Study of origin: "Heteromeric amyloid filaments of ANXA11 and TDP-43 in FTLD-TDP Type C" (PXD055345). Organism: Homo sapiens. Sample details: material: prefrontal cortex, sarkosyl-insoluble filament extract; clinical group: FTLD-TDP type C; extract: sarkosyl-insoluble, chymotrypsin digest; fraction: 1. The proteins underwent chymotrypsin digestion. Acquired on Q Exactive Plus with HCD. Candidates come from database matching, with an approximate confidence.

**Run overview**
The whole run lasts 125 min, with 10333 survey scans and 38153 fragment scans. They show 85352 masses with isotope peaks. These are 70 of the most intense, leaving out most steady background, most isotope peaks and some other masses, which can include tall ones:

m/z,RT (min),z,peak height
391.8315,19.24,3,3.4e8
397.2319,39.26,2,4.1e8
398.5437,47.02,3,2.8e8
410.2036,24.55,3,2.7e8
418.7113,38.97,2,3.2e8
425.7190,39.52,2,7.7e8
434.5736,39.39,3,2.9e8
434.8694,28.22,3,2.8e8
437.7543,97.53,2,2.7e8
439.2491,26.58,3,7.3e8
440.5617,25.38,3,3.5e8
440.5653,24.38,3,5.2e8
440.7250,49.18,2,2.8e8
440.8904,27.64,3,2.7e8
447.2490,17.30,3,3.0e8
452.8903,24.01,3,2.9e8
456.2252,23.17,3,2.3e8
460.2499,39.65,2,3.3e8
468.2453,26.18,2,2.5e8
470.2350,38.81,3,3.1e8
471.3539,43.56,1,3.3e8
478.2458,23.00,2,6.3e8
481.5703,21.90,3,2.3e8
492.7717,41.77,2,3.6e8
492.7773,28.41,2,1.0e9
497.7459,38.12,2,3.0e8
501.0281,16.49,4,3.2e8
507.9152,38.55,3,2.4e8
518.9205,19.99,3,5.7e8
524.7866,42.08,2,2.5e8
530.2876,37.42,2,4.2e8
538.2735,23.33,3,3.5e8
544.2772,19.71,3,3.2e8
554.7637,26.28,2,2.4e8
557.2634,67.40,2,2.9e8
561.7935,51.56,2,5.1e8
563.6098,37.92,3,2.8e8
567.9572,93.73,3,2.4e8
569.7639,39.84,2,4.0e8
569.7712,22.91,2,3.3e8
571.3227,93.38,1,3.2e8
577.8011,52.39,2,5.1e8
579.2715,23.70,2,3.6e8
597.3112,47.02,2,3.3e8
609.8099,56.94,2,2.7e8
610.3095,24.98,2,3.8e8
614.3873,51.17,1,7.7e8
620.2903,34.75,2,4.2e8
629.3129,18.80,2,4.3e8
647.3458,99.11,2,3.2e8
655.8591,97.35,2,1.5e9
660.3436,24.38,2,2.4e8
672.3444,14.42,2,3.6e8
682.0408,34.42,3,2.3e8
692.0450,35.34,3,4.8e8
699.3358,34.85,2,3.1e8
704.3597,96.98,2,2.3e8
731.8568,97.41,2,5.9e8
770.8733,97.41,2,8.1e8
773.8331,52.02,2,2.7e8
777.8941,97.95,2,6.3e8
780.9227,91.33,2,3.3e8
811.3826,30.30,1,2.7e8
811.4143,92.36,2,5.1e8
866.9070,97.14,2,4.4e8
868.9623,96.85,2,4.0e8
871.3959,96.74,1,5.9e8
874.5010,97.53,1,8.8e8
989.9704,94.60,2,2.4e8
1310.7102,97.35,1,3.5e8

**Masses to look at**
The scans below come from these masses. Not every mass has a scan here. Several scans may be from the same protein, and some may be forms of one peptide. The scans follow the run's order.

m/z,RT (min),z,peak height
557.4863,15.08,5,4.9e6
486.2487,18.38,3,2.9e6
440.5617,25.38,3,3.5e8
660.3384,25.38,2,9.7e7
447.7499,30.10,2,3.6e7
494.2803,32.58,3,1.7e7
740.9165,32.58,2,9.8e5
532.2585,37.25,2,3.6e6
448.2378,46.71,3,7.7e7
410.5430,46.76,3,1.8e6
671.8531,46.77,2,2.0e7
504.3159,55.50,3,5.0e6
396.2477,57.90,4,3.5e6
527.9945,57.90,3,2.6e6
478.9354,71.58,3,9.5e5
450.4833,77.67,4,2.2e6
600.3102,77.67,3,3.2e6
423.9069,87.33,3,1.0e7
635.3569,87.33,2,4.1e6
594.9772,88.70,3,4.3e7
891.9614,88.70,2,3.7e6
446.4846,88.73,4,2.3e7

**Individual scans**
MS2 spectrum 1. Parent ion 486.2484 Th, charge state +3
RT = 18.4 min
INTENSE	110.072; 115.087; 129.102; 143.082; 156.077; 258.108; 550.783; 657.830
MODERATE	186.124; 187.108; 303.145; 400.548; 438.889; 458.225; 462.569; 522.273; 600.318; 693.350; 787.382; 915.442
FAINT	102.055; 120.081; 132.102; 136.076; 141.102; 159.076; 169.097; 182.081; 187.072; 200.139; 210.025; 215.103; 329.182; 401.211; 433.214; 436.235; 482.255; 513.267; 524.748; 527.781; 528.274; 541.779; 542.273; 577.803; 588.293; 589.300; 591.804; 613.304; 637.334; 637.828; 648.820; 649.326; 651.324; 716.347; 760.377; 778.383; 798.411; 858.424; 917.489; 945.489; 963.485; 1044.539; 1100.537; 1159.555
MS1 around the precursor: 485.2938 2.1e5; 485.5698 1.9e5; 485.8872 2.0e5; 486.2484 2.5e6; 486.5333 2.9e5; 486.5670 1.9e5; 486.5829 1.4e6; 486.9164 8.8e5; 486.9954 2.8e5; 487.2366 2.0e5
Matched peaks:
| m/z | ion |
|---|---|
| 156.077 | y1 |
| 303.145 | y2 |
| 588.293 | y4 |
| 716.347 | y5 |
| 787.382 | y6 |
| 858.424 | y7 |
| 915.442 | y8 |
| 458.225 | y8++ |
| 522.273 | y9++ |
| 550.783 | y10++ |
| 600.318 | y11++ |
| 400.548 | y11+++ |
| 657.830 | y12++ |
| 438.889 | y12+++ |
| 693.350 | y13++ |
| 462.569 | y13+++ |
| 143.082 | b2 |
| 258.108 | b3 |
| 577.803 | b12++ |
| 513.267 | y9-H2O++ |
| 541.779 | y10-H2O++ |
| 542.273 | y10-NH3++ |
| 591.804 | y11-NH3++ |
| 648.820 | y12-H2O++ |
| 115.087 | a2 |
| 159.076 | int. AD-CO |
| 186.124 | int. GK |
| 187.072 | int. AD |
| 187.108 | int. DV-CO |
| 215.103 | int. DV |
| 102.055 | imm(E) |
| 110.072 | imm(H) |
| 120.081 | imm(F) |
Peptide: AADVGKGAAQREFH (99%)
Source protein: ADP/ATP translocase 1 (SLC25A4, P12235)

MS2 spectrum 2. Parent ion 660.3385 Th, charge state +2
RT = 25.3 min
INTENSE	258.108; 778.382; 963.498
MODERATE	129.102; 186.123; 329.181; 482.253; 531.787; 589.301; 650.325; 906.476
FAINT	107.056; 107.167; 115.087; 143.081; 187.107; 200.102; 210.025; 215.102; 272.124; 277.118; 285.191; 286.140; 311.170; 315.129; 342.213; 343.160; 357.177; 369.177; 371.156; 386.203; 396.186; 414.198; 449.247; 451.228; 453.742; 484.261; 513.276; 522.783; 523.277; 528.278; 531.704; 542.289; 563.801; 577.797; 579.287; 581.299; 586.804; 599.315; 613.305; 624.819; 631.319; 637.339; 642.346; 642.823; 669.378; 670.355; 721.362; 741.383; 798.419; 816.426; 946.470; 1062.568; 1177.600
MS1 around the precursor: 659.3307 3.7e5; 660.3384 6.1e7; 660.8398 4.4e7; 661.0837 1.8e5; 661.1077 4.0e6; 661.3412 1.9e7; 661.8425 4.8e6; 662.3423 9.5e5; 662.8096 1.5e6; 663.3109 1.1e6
Relative to scan 1, this peptide measures about 137.06 Da lighter. The peaks in common include scan 1's b2, b3 and b12++. Moved by the same mass: that scan's y4 to 451.228 (y3 here), y5 to 579.287 (y4 here), y6 to 650.325 (y5 here), y7 to 721.362 (y6 here), y8 to 778.382 (y7 here).
Matched peaks:
| m/z | ion |
|---|---|
| 451.228 | y3 |
| 579.287 | y4 |
| 650.325 | y5 |
| 721.362 | y6 |
| 778.382 | y7 |
| 906.476 | y8 |
| 453.742 | y8++ |
| 963.498 | y9 |
| 482.253 | y9++ |
| 1062.568 | y10 |
| 531.787 | y10++ |
| 1177.600 | y11 |
| 589.301 | y11++ |
| 624.819 | y12++ |
| 143.081 | b2 |
| 258.108 | b3 |
| 357.177 | b4 |
| 414.198 | b5 |
| 542.289 | b6 |
| 599.315 | b7 |
| 670.355 | b8 |
| 741.383 | b9 |
| 513.276 | b11++ |
| 577.797 | b12++ |
| 277.118 | y2-H2O |
| 946.470 | y9-NH3 |
| 522.783 | y10-H2O++ |
| 523.277 | y10-NH3++ |
| 396.186 | b5-H2O |
| 581.299 | b7-H2O |
| 115.087 | a2 |
| 329.181 | a4 |
| 386.203 | a5 |
| 186.123 | int. GK |
| 187.107 | int. DV-CO |
| 200.102 | int. AQ |
| 215.102 | int. DV |
| 272.124 | int. DVG |
| 285.191 | int. VGK |
| 286.140 | int. ADV |
| 342.213 | int. VGKG |
| 343.160 | int. ADVG |
Peptide: AADVGKGAAQREF (99%)
Source protein: ADP/ATP translocase 1 (SLC25A4, P12235)

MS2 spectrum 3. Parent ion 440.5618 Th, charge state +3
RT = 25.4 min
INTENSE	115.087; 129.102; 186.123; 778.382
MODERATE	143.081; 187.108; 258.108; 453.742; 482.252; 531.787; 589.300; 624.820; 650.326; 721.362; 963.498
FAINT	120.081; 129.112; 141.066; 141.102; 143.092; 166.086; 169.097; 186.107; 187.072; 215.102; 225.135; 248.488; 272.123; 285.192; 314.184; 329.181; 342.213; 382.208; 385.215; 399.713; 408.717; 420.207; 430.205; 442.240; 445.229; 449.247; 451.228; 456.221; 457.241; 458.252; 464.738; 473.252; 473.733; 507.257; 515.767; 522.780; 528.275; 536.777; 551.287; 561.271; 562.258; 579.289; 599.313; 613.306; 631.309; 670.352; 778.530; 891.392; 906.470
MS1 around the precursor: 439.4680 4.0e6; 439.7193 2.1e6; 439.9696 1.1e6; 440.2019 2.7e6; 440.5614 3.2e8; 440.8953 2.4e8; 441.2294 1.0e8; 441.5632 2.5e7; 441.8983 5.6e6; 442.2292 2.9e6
Same neutral mass as scan 2, at another charge and at about the same time. The peaks in common include scan 2's y7, y8, y8++, y9, y9++, y10++, y11++ and y12++.
Matched peaks:
| m/z | ion |
|---|---|
| 166.086 | y1 |
| 451.228 | y3 |
| 579.289 | y4 |
| 650.326 | y5 |
| 721.362 | y6 |
| 778.382 | y7 |
| 906.470 | y8 |
| 453.742 | y8++ |
| 963.498 | y9 |
| 482.252 | y9++ |
| 531.787 | y10++ |
| 589.300 | y11++ |
| 624.820 | y12++ |
| 143.081 | b2 |
| 258.108 | b3 |
| 599.313 | b7 |
| 670.352 | b8 |
| 561.271 | y4-H2O |
| 562.258 | y4-NH3 |
| 445.229 | y8-NH3++ |
| 473.252 | y9-H2O++ |
| 522.780 | y10-H2O++ |
| 115.087 | a2 |
| 186.123 | int. GK |
| 187.072 | int. AD |
| 187.108 | int. DV-CO |
| 215.102 | int. DV |
| 272.123 | int. DVG |
| 285.192 | int. VGK |
| 314.184 | int. GKGA |
| 342.213 | int. VGKG |
| 120.081 | imm(F) |
| 129.112 | imm(R) |
Peptide: AADVGKGAAQREF (99%)
Source protein: ADP/ATP translocase 1 (SLC25A4, P12235)

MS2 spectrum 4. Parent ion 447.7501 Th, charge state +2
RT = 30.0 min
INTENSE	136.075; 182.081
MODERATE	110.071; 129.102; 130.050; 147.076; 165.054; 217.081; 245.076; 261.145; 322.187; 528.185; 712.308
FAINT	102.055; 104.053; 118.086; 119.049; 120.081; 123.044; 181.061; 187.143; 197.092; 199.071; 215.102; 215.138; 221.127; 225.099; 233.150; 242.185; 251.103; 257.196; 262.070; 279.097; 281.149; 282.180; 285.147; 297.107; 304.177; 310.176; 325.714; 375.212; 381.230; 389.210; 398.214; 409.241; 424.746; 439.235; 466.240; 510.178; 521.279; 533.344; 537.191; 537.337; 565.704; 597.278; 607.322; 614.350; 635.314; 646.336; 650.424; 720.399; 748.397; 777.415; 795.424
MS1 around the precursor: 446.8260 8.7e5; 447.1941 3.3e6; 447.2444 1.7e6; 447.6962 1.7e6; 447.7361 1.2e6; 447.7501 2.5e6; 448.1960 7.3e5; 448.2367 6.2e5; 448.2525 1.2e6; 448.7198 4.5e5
Matched peaks:
| m/z | ion |
|---|---|
| 118.086 | y1 |
| 281.149 | y2 |
| 409.241 | y3 |
| 537.337 | y4 |
| 650.424 | y5 |
| 325.714 | y5++ |
| 245.076 | b2 |
| 614.350 | b5 |
| 777.415 | b6 |
| 389.210 | b6++ |
| 381.230 | y6-H2O++ |
| 217.081 | a2 |
| 439.235 | prec-NH3++ |
| 533.344 | int. IKKY |
| 102.055 | imm(E) |
| 136.075 | imm(Y) |
Peptide: DEIKKYV (99%)
Source protein: ADP/ATP translocase 1 (SLC25A4, P12235)

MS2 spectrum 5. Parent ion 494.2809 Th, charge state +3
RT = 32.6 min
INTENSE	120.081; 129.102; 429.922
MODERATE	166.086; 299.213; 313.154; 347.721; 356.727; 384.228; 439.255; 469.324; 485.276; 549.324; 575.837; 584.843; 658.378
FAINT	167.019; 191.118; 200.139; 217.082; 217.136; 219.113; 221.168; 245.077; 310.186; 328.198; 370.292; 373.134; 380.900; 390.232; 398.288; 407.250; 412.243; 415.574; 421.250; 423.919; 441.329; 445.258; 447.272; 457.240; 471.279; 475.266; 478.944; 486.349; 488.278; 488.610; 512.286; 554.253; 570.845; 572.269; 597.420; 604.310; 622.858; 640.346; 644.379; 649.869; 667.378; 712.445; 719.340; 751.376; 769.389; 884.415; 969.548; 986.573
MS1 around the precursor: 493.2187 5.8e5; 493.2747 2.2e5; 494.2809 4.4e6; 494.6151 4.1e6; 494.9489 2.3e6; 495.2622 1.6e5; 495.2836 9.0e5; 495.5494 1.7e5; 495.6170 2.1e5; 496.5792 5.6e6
Matched peaks:
| m/z | ion |
|---|---|
| 166.086 | y1 |
| 313.154 | y2 |
| 512.286 | y4 |
| 640.346 | y6 |
| 769.389 | y7 |
| 884.415 | y8 |
| 398.288 | b3 |
| 469.324 | b4 |
| 597.420 | b5 |
| 299.213 | b5++ |
| 712.445 | b6 |
| 356.727 | b6++ |
| 421.250 | b7++ |
| 969.548 | b9 |
| 485.276 | b9++ |
| 549.324 | b10++ |
| 584.843 | b11++ |
| 658.378 | b12++ |
| 751.376 | y7-H2O |
| 347.721 | b6-H2O++ |
| 412.243 | b7-H2O++ |
| 575.837 | b11-H2O++ |
| 649.869 | b12-NH3++ |
| 370.292 | a3 |
| 441.329 | a4 |
| 488.278 | prec-H2O+++ |
| 488.610 | prec-NH3+++ |
| 191.118 | int. AF-CO |
| 200.139 | int. AK |
| 217.082 | int. DE-CO |
| 219.113 | int. AF |
| 245.077 | int. DE |
| 328.198 | int. GAKA |
| 373.134 | int. DEGA |
| 120.081 | imm(F) |
Peptide: RKIAKDEGAKAFF (99%)
Source protein: ADP/ATP translocase 1 (SLC25A4, P12235)

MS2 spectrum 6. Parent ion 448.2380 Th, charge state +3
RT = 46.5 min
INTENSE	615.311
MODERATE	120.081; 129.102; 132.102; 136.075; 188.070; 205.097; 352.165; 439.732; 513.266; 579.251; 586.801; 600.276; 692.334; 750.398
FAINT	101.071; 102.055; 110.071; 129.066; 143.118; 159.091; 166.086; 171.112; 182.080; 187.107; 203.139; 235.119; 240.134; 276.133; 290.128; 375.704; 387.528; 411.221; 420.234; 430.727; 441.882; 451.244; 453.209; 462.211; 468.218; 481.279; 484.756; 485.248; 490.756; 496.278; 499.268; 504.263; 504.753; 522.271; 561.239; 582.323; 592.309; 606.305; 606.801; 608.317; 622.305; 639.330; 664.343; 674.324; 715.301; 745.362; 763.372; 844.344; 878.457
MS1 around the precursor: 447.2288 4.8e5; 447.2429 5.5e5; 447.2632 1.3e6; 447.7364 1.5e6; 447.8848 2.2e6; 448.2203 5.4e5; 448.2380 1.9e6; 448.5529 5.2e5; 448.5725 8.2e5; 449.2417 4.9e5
Matched peaks:
| m/z | ion |
|---|---|
| 205.097 | y1 |
| 352.165 | y2 |
| 608.317 | y4 |
| 451.244 | y6++ |
| 586.801 | y9++ |
| 615.311 | y10++ |
| 171.112 | b2 |
| 496.278 | b9++ |
| 462.211 | y3-H2O |
| 606.305 | y10-H2O++ |
| 606.801 | y10-NH3++ |
| 143.118 | a2 |
| 101.071 | imm(Q) |
| 110.071 | imm(H) |
| 120.081 | imm(F) |
| 159.091 | imm(W) |
Peptide: LGGVDRHKQFW (99%)
Source protein: ADP/ATP translocase 1 (SLC25A4, P12235)

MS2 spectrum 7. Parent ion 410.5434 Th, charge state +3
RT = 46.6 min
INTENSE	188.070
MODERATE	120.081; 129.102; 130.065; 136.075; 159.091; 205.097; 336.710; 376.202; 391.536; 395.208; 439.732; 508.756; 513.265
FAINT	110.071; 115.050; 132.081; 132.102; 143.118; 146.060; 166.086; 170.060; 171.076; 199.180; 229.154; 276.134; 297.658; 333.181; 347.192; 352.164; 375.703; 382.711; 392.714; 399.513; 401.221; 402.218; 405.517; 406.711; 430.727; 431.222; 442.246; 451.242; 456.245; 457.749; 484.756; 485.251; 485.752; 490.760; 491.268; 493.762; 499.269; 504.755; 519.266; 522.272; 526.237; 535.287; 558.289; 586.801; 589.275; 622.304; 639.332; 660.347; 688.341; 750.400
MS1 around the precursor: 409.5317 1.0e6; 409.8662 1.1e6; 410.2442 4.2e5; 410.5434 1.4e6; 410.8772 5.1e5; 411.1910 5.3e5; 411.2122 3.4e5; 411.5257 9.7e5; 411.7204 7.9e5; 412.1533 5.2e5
Compared with scan 6, this peptide measures about 113.08 Da lighter. The peaks in common include that scan's y1, y2, y6++ and y9++. Moved by the same mass, divided by the ion's charge: scan 6's b9++ to 439.732 (b8++ here).
Matched peaks:
| m/z | ion |
|---|---|
| 205.097 | y1 |
| 352.164 | y2 |
| 451.242 | y6++ |
| 508.756 | y7++ |
| 558.289 | y8++ |
| 586.801 | y9++ |
| 391.536 | y9+++ |
| 115.050 | b2 |
| 622.304 | b6 |
| 750.400 | b7 |
| 375.703 | b7++ |
| 439.732 | b8++ |
| 513.265 | b9++ |
| 430.727 | b8-H2O++ |
| 431.222 | b8-NH3++ |
| 504.755 | b9-NH3++ |
| 110.071 | imm(H) |
| 120.081 | imm(F) |
| 159.091 | imm(W) |
Peptide: GGVDRHKQFW (99%)
Source protein: ADP/ATP translocase 1 (SLC25A4, P12235)

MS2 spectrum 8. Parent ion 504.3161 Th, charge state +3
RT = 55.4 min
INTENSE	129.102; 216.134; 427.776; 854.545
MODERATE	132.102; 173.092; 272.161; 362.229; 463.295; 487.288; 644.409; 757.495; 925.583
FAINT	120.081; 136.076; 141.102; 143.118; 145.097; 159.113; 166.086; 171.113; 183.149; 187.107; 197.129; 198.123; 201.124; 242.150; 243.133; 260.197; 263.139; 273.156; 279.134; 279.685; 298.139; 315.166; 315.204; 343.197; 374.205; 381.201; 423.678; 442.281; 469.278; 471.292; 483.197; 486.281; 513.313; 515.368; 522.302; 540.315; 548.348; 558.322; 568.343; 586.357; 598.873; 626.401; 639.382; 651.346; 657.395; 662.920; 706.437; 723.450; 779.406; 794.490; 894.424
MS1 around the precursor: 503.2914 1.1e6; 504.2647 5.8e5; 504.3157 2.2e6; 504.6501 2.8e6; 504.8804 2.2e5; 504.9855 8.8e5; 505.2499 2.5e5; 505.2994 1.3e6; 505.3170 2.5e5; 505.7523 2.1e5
Matched peaks:
| m/z | ion |
|---|---|
| 132.102 | y1 |
| 260.197 | y2 |
| 515.368 | y4 |
| 644.409 | y5 |
| 757.495 | y6 |
| 854.545 | y7 |
| 427.776 | y7++ |
| 925.583 | y8 |
| 463.295 | y8++ |
| 548.348 | y10++ |
| 598.873 | y11++ |
| 662.920 | y12++ |
| 442.281 | y12+++ |
| 706.437 | y13++ |
| 471.292 | y13+++ |
| 187.107 | b2 |
| 315.204 | b3 |
| 487.288 | b5 |
| 586.357 | b6 |
| 657.395 | b7 |
| 626.401 | y5-H2O |
| 469.278 | b5-H2O |
| 568.343 | b6-H2O |
| 639.382 | b7-H2O |
| 159.113 | a2 |
| 143.118 | int. AV-CO |
| 145.097 | int. TA-CO |
| 171.113 | int. AV |
| 173.092 | int. TA |
| 198.123 | int. SK-H2O |
| 216.134 | int. SK |
| 242.150 | int. AVA |
| 243.133 | int. IE |
| 272.161 | int. TAV |
| 343.197 | int. TAVA |
| 513.313 | int. ERVK |
| 723.450 | int. PIERVK |
Peptide: VSKTAVAPIERVKL (99%)
Source protein: ADP/ATP translocase 1 (SLC25A4, P12235) (or a close relative)

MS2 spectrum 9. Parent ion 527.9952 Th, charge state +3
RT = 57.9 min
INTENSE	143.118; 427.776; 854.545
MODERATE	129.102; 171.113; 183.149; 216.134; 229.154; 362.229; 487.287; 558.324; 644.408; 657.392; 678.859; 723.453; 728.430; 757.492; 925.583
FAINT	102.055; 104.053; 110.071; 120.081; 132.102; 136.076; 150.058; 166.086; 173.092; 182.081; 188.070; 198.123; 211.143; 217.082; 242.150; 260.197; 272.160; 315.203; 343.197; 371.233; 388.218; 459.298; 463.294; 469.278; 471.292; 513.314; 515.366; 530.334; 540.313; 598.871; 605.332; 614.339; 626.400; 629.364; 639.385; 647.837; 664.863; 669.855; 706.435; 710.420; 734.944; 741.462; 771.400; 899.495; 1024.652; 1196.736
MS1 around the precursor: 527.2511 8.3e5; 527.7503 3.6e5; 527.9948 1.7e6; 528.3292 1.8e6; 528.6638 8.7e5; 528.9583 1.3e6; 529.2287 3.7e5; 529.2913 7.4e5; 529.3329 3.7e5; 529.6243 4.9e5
Against scan 8, this peptide measures about 71.04 Da heavier. Shared peaks include that scan's y6, y7, y7++, y8, y8++, y11++, y13++ and y13+++. Shifted by that mass: that scan's b5 to 558.324 (b6 here), b6 to 657.392 (b7 here), b7 to 728.430 (b8 here).
Matched peaks:
| m/z | ion |
|---|---|
| 132.102 | y1 |
| 260.197 | y2 |
| 515.366 | y4 |
| 644.408 | y5 |
| 757.492 | y6 |
| 854.545 | y7 |
| 427.776 | y7++ |
| 925.583 | y8 |
| 463.294 | y8++ |
| 1024.652 | y9 |
| 1196.736 | y11 |
| 598.871 | y11++ |
| 706.435 | y13++ |
| 471.292 | y13+++ |
| 171.113 | b2 |
| 487.287 | b5 |
| 558.324 | b6 |
| 657.392 | b7 |
| 728.430 | b8 |
| 626.400 | y5-H2O |
| 469.278 | b5-H2O |
| 540.313 | b6-H2O |
| 639.385 | b7-H2O |
| 710.420 | b8-H2O |
| 143.118 | a2 |
| 173.092 | int. TA |
| 183.149 | int. PI-CO |
| 198.123 | int. SK-H2O |
| 211.143 | int. PI |
| 216.134 | int. SK |
| 242.150 | int. AVA |
| 272.160 | int. TAV |
| 315.203 | int. VSK |
| 343.197 | int. TAVA |
| 388.218 | int. SKTA |
| 513.314 | int. ERVK |
| 723.453 | int. PIERVK |
| 102.055 | imm(E) |
Peptide: AVSKTAVAPIERVKL (99%)
Source protein: ADP/ATP translocase 1 (SLC25A4, P12235) (or a close relative)

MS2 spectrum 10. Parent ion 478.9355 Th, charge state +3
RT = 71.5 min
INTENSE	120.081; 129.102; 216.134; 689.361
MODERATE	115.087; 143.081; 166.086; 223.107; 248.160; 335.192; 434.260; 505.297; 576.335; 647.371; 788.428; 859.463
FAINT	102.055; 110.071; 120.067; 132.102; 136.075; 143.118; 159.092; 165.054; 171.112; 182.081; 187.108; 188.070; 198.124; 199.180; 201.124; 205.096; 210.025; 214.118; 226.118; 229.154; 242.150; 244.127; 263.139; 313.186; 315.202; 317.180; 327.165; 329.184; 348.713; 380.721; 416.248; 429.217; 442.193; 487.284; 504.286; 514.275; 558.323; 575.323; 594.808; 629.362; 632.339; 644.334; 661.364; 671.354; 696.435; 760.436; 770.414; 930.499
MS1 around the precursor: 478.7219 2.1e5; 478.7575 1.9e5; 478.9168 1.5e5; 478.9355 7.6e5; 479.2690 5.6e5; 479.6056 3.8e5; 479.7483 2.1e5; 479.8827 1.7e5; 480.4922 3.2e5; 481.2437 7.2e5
Matched peaks:
| m/z | ion |
|---|---|
| 120.067 | y1 |
| 248.160 | y2 |
| 335.192 | y3 |
| 434.260 | y4 |
| 505.297 | y5 |
| 576.335 | y6 |
| 647.371 | y7 |
| 244.127 | b2 |
| 504.286 | b4 |
| 575.323 | b5 |
| 632.339 | b6 |
| 689.361 | b7 |
| 788.428 | b8 |
| 859.463 | b9 |
| 930.499 | b10 |
| 102.055 | y1-H2O |
| 317.180 | y3-H2O |
| 159.092 | y3-H2O++ |
| 416.248 | y4-H2O |
| 487.284 | y5-H2O |
| 558.323 | y6-H2O |
| 629.362 | y7-H2O |
| 226.118 | b2-H2O |
| 671.354 | b7-H2O |
| 770.414 | b8-H2O |
| 216.134 | a2 |
| 661.364 | a7 |
| 760.436 | a8 |
| 115.087 | int. AA-CO |
| 143.081 | int. AA |
| 143.118 | int. VA-CO |
| 171.112 | int. VA |
| 187.108 | int. VS |
| 214.118 | int. GGV |
| 242.150 | int. LAG |
| 313.186 | int. VAAA |
| 315.202 | int. VSK |
| 329.184 | int. AAVS |
| 120.081 | imm(F) |
Peptide: KDFLAGGVAAAVSKT (99%)
Source protein: ADP/ATP translocase 1 (SLC25A4, P12235)

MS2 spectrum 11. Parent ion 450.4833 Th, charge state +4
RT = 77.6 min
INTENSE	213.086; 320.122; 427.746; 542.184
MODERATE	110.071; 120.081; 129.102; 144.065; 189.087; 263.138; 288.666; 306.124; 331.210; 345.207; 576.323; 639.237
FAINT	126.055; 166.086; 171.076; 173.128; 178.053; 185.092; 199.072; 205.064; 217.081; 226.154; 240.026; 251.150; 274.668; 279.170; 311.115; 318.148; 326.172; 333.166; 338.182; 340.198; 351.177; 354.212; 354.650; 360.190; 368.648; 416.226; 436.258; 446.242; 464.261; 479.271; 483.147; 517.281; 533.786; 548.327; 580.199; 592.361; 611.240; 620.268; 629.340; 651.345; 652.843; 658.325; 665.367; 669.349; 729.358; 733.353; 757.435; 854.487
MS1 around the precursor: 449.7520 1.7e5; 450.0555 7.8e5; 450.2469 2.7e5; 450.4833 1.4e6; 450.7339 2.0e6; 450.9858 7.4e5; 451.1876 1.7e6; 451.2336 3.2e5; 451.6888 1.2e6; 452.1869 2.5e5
Matched peaks:
| m/z | ion |
|---|---|
| 166.086 | y1 |
| 279.170 | y2 |
| 416.226 | y3 |
| 629.340 | y5 |
| 757.435 | y6 |
| 854.487 | y7 |
| 427.746 | y7++ |
| 533.786 | y9++ |
| 217.081 | b2 |
| 620.268 | b6 |
| 733.353 | b7 |
| 199.072 | b2-H2O |
| 189.087 | a2 |
| 318.148 | int. GM[+15.9949]L |
| 326.172 | int. LPD |
| 340.198 | int. PKN |
| 351.177 | int. NVH |
| 446.242 | int. KGM[+15.9949]L |
| 464.261 | int. NVHI |
| 479.271 | int. KNVH |
| 576.323 | int. PKNVH |
| 651.345 | int. PDPKNV |
| 110.071 | imm(H) |
| 120.081 | imm(F) |
Peptide: DTAKGM[+15.9949]LPDPKNVHIF (99%)
Source protein: ADP/ATP translocase 1 (SLC25A4, P12235)

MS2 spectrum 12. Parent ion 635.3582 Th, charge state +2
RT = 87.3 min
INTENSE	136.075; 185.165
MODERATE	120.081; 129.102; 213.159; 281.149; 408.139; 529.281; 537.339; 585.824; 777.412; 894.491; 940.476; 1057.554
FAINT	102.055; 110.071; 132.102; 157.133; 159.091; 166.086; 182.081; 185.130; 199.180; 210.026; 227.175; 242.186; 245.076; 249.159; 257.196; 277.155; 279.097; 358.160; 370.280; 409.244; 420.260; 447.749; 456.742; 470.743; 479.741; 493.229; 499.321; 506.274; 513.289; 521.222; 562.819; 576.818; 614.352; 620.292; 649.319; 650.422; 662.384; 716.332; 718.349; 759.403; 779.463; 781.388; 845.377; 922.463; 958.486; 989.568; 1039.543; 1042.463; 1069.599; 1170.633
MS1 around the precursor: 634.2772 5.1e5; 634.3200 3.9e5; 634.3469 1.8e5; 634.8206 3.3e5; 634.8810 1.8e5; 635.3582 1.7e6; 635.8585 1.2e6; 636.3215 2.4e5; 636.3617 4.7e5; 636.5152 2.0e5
Relative to scan 4, this peptide measures about 375.22 Da heavier. The peaks in common include that scan's y2, y3, y4 and y5. Moved by the same mass, divided by the ion's charge: scan 4's b2 to 620.292 (b5 here), b5 to 989.568 (b8 here), b6++ to 576.818 (b9++ here).
Matched peaks:
| m/z | ion |
|---|---|
| 281.149 | y2 |
| 409.244 | y3 |
| 537.339 | y4 |
| 650.422 | y5 |
| 779.463 | y6 |
| 894.491 | y7 |
| 447.749 | y7++ |
| 1057.554 | y8 |
| 529.281 | y8++ |
| 1170.633 | y9 |
| 585.824 | y9++ |
| 213.159 | b2 |
| 620.292 | b5 |
| 989.568 | b8 |
| 576.818 | b9++ |
| 1039.543 | y8-H2O |
| 185.165 | a2 |
| 242.186 | int. IK |
| 245.076 | int. DE |
| 249.159 | int. LY-CO |
| 257.196 | int. KK |
| 277.155 | int. LY |
| 279.097 | int. YD |
| 358.160 | int. DEI |
| 370.280 | int. IKK |
| 408.139 | int. YDE |
| 420.260 | int. KKY |
| 499.321 | int. EIKK |
| 521.222 | int. LYDE |
| 102.055 | imm(E) |
| 136.075 | imm(Y) |
Peptide: VLYDEIKKYV (99%)
Source protein: ADP/ATP translocase 1 (SLC25A4, P12235)

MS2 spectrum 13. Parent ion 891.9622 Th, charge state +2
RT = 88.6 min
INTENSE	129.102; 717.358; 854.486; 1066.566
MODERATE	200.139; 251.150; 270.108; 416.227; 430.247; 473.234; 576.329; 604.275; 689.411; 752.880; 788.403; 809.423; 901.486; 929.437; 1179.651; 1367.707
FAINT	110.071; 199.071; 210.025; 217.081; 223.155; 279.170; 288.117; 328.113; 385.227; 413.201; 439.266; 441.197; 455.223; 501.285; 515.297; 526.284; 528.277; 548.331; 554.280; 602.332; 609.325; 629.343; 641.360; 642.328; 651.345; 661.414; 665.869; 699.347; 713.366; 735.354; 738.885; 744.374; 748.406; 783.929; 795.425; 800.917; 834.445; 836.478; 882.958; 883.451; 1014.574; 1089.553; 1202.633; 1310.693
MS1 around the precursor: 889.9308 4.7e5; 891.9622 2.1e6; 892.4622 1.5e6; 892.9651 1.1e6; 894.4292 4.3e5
Against scan 11, this peptide measures about 15.99 Da lighter. Shared peaks include scan 11's b2, y2, y3, y5 and y7. Moved by the same mass: that scan's b6 to 604.275, b7 to 717.358.
Matched peaks:
| m/z | ion |
|---|---|
| 279.170 | y2 |
| 416.227 | y3 |
| 515.297 | y4 |
| 629.343 | y5 |
| 854.486 | y7 |
| 1066.566 | y9 |
| 1179.651 | y10 |
| 1310.693 | y11 |
| 748.406 | y13++ |
| 783.929 | y14++ |
| 834.445 | y15++ |
| 217.081 | b2 |
| 288.117 | b3 |
| 473.234 | b5 |
| 604.275 | b6 |
| 717.358 | b7 |
| 929.437 | b9 |
| 1367.707 | b13 |
| 752.880 | b14++ |
| 809.423 | b15++ |
| 199.071 | b2-H2O |
| 270.108 | b3-H2O |
| 455.223 | b5-H2O |
| 699.347 | b7-H2O |
| 744.374 | b14-NH3++ |
| 800.917 | b15-NH3++ |
| 882.958 | prec-H2O++ |
| 883.451 | prec-NH3++ |
| 200.139 | int. AK |
| 223.155 | int. HI-CO |
| 251.150 | int. HI |
| 430.247 | int. KGML |
| 439.266 | int. PKNV |
| 651.345 | int. PDPKNV |
| 689.411 | int. PKNVHI |
| 110.071 | imm(H) |
Peptide: DTAKGMLPDPKNVHIF (99%)
Source protein: ADP/ATP translocase 1 (SLC25A4, P12235)

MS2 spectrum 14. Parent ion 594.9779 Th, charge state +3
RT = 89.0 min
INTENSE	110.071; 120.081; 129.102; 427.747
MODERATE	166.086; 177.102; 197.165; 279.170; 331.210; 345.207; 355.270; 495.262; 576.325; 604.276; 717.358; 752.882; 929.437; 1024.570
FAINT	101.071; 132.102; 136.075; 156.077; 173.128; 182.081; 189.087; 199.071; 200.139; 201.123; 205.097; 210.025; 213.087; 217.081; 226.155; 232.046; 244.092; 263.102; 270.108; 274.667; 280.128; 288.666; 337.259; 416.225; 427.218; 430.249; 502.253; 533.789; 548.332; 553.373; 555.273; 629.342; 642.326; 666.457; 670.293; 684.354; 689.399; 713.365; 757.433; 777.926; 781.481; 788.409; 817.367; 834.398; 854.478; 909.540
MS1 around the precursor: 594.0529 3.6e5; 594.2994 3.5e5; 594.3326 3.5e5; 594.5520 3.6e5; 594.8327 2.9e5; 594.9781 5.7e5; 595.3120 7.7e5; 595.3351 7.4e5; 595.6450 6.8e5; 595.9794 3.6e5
The same neutral mass as scan 13, in a different charge state and at about the same time. The peaks in common include that scan's b6, b7, b9, b14++, y2, y3, y5 and y7.
Matched peaks:
| m/z | ion |
|---|---|
| 166.086 | y1 |
| 279.170 | y2 |
| 416.225 | y3 |
| 629.342 | y5 |
| 757.433 | y6 |
| 854.478 | y7 |
| 427.747 | y7++ |
| 533.789 | y9++ |
| 217.081 | b2 |
| 604.276 | b6 |
| 717.358 | b7 |
| 929.437 | b9 |
| 684.354 | b13++ |
| 752.882 | b14++ |
| 199.071 | b2-H2O |
| 270.108 | b3-H2O |
| 189.087 | a2 |
| 200.139 | int. AK |
| 213.087 | int. PD |
| 226.155 | int. PK |
| 430.249 | int. KGML |
| 576.325 | int. PKNVH |
| 110.071 | imm(H) |
| 120.081 | imm(F) |
Peptide: DTAKGMLPDPKNVHIF (99%)
Source protein: ADP/ATP translocase 1 (SLC25A4, P12235)

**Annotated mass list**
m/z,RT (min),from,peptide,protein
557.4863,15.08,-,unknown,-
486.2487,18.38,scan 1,AADVGKGAAQREFH,SLC25A4
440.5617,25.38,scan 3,AADVGKGAAQREF,SLC25A4
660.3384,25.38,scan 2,AADVGKGAAQREF,SLC25A4
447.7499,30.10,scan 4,DEIKKYV,SLC25A4
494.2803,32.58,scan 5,RKIAKDEGAKAFF,SLC25A4
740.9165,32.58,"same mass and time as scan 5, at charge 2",RKIAKDEGAKAFF,SLC25A4
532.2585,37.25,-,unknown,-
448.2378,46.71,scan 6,LGGVDRHKQFW,SLC25A4
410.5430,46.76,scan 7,GGVDRHKQFW,SLC25A4
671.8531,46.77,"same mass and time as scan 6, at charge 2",LGGVDRHKQFW,SLC25A4
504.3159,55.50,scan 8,VSKTAVAPIERVKL,SLC25A4 (or a close relative)
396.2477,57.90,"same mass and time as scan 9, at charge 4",AVSKTAVAPIERVKL,SLC25A4 (or a close relative)
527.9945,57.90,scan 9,AVSKTAVAPIERVKL,SLC25A4 (or a close relative)
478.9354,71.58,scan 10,KDFLAGGVAAAVSKT,SLC25A4
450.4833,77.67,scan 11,DTAKGM[+15.9949]LPDPKNVHIF,SLC25A4
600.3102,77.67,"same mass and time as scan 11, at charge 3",DTAKGM[+15.9949]LPDPKNVHIF,SLC25A4
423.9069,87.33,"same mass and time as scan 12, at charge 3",VLYDEIKKYV,SLC25A4
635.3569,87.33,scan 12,VLYDEIKKYV,SLC25A4
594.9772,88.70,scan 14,DTAKGMLPDPKNVHIF,SLC25A4
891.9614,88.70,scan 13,DTAKGMLPDPKNVHIF,SLC25A4
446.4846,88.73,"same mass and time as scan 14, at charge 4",DTAKGMLPDPKNVHIF,SLC25A4

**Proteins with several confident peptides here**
- Scans 1, 2, 3, 4, 5, 6, 7, 8, 9, 10, 11, 12, 13 and 14: 11 peptides of ADP/ATP translocase 1 (SLC25A4, P12235). These scans cover residues 10-34, 100-110, 142-155, 196-211, 259-271 and 289-298 of its 298 residues. 2 of the peptides could also come from a close relative.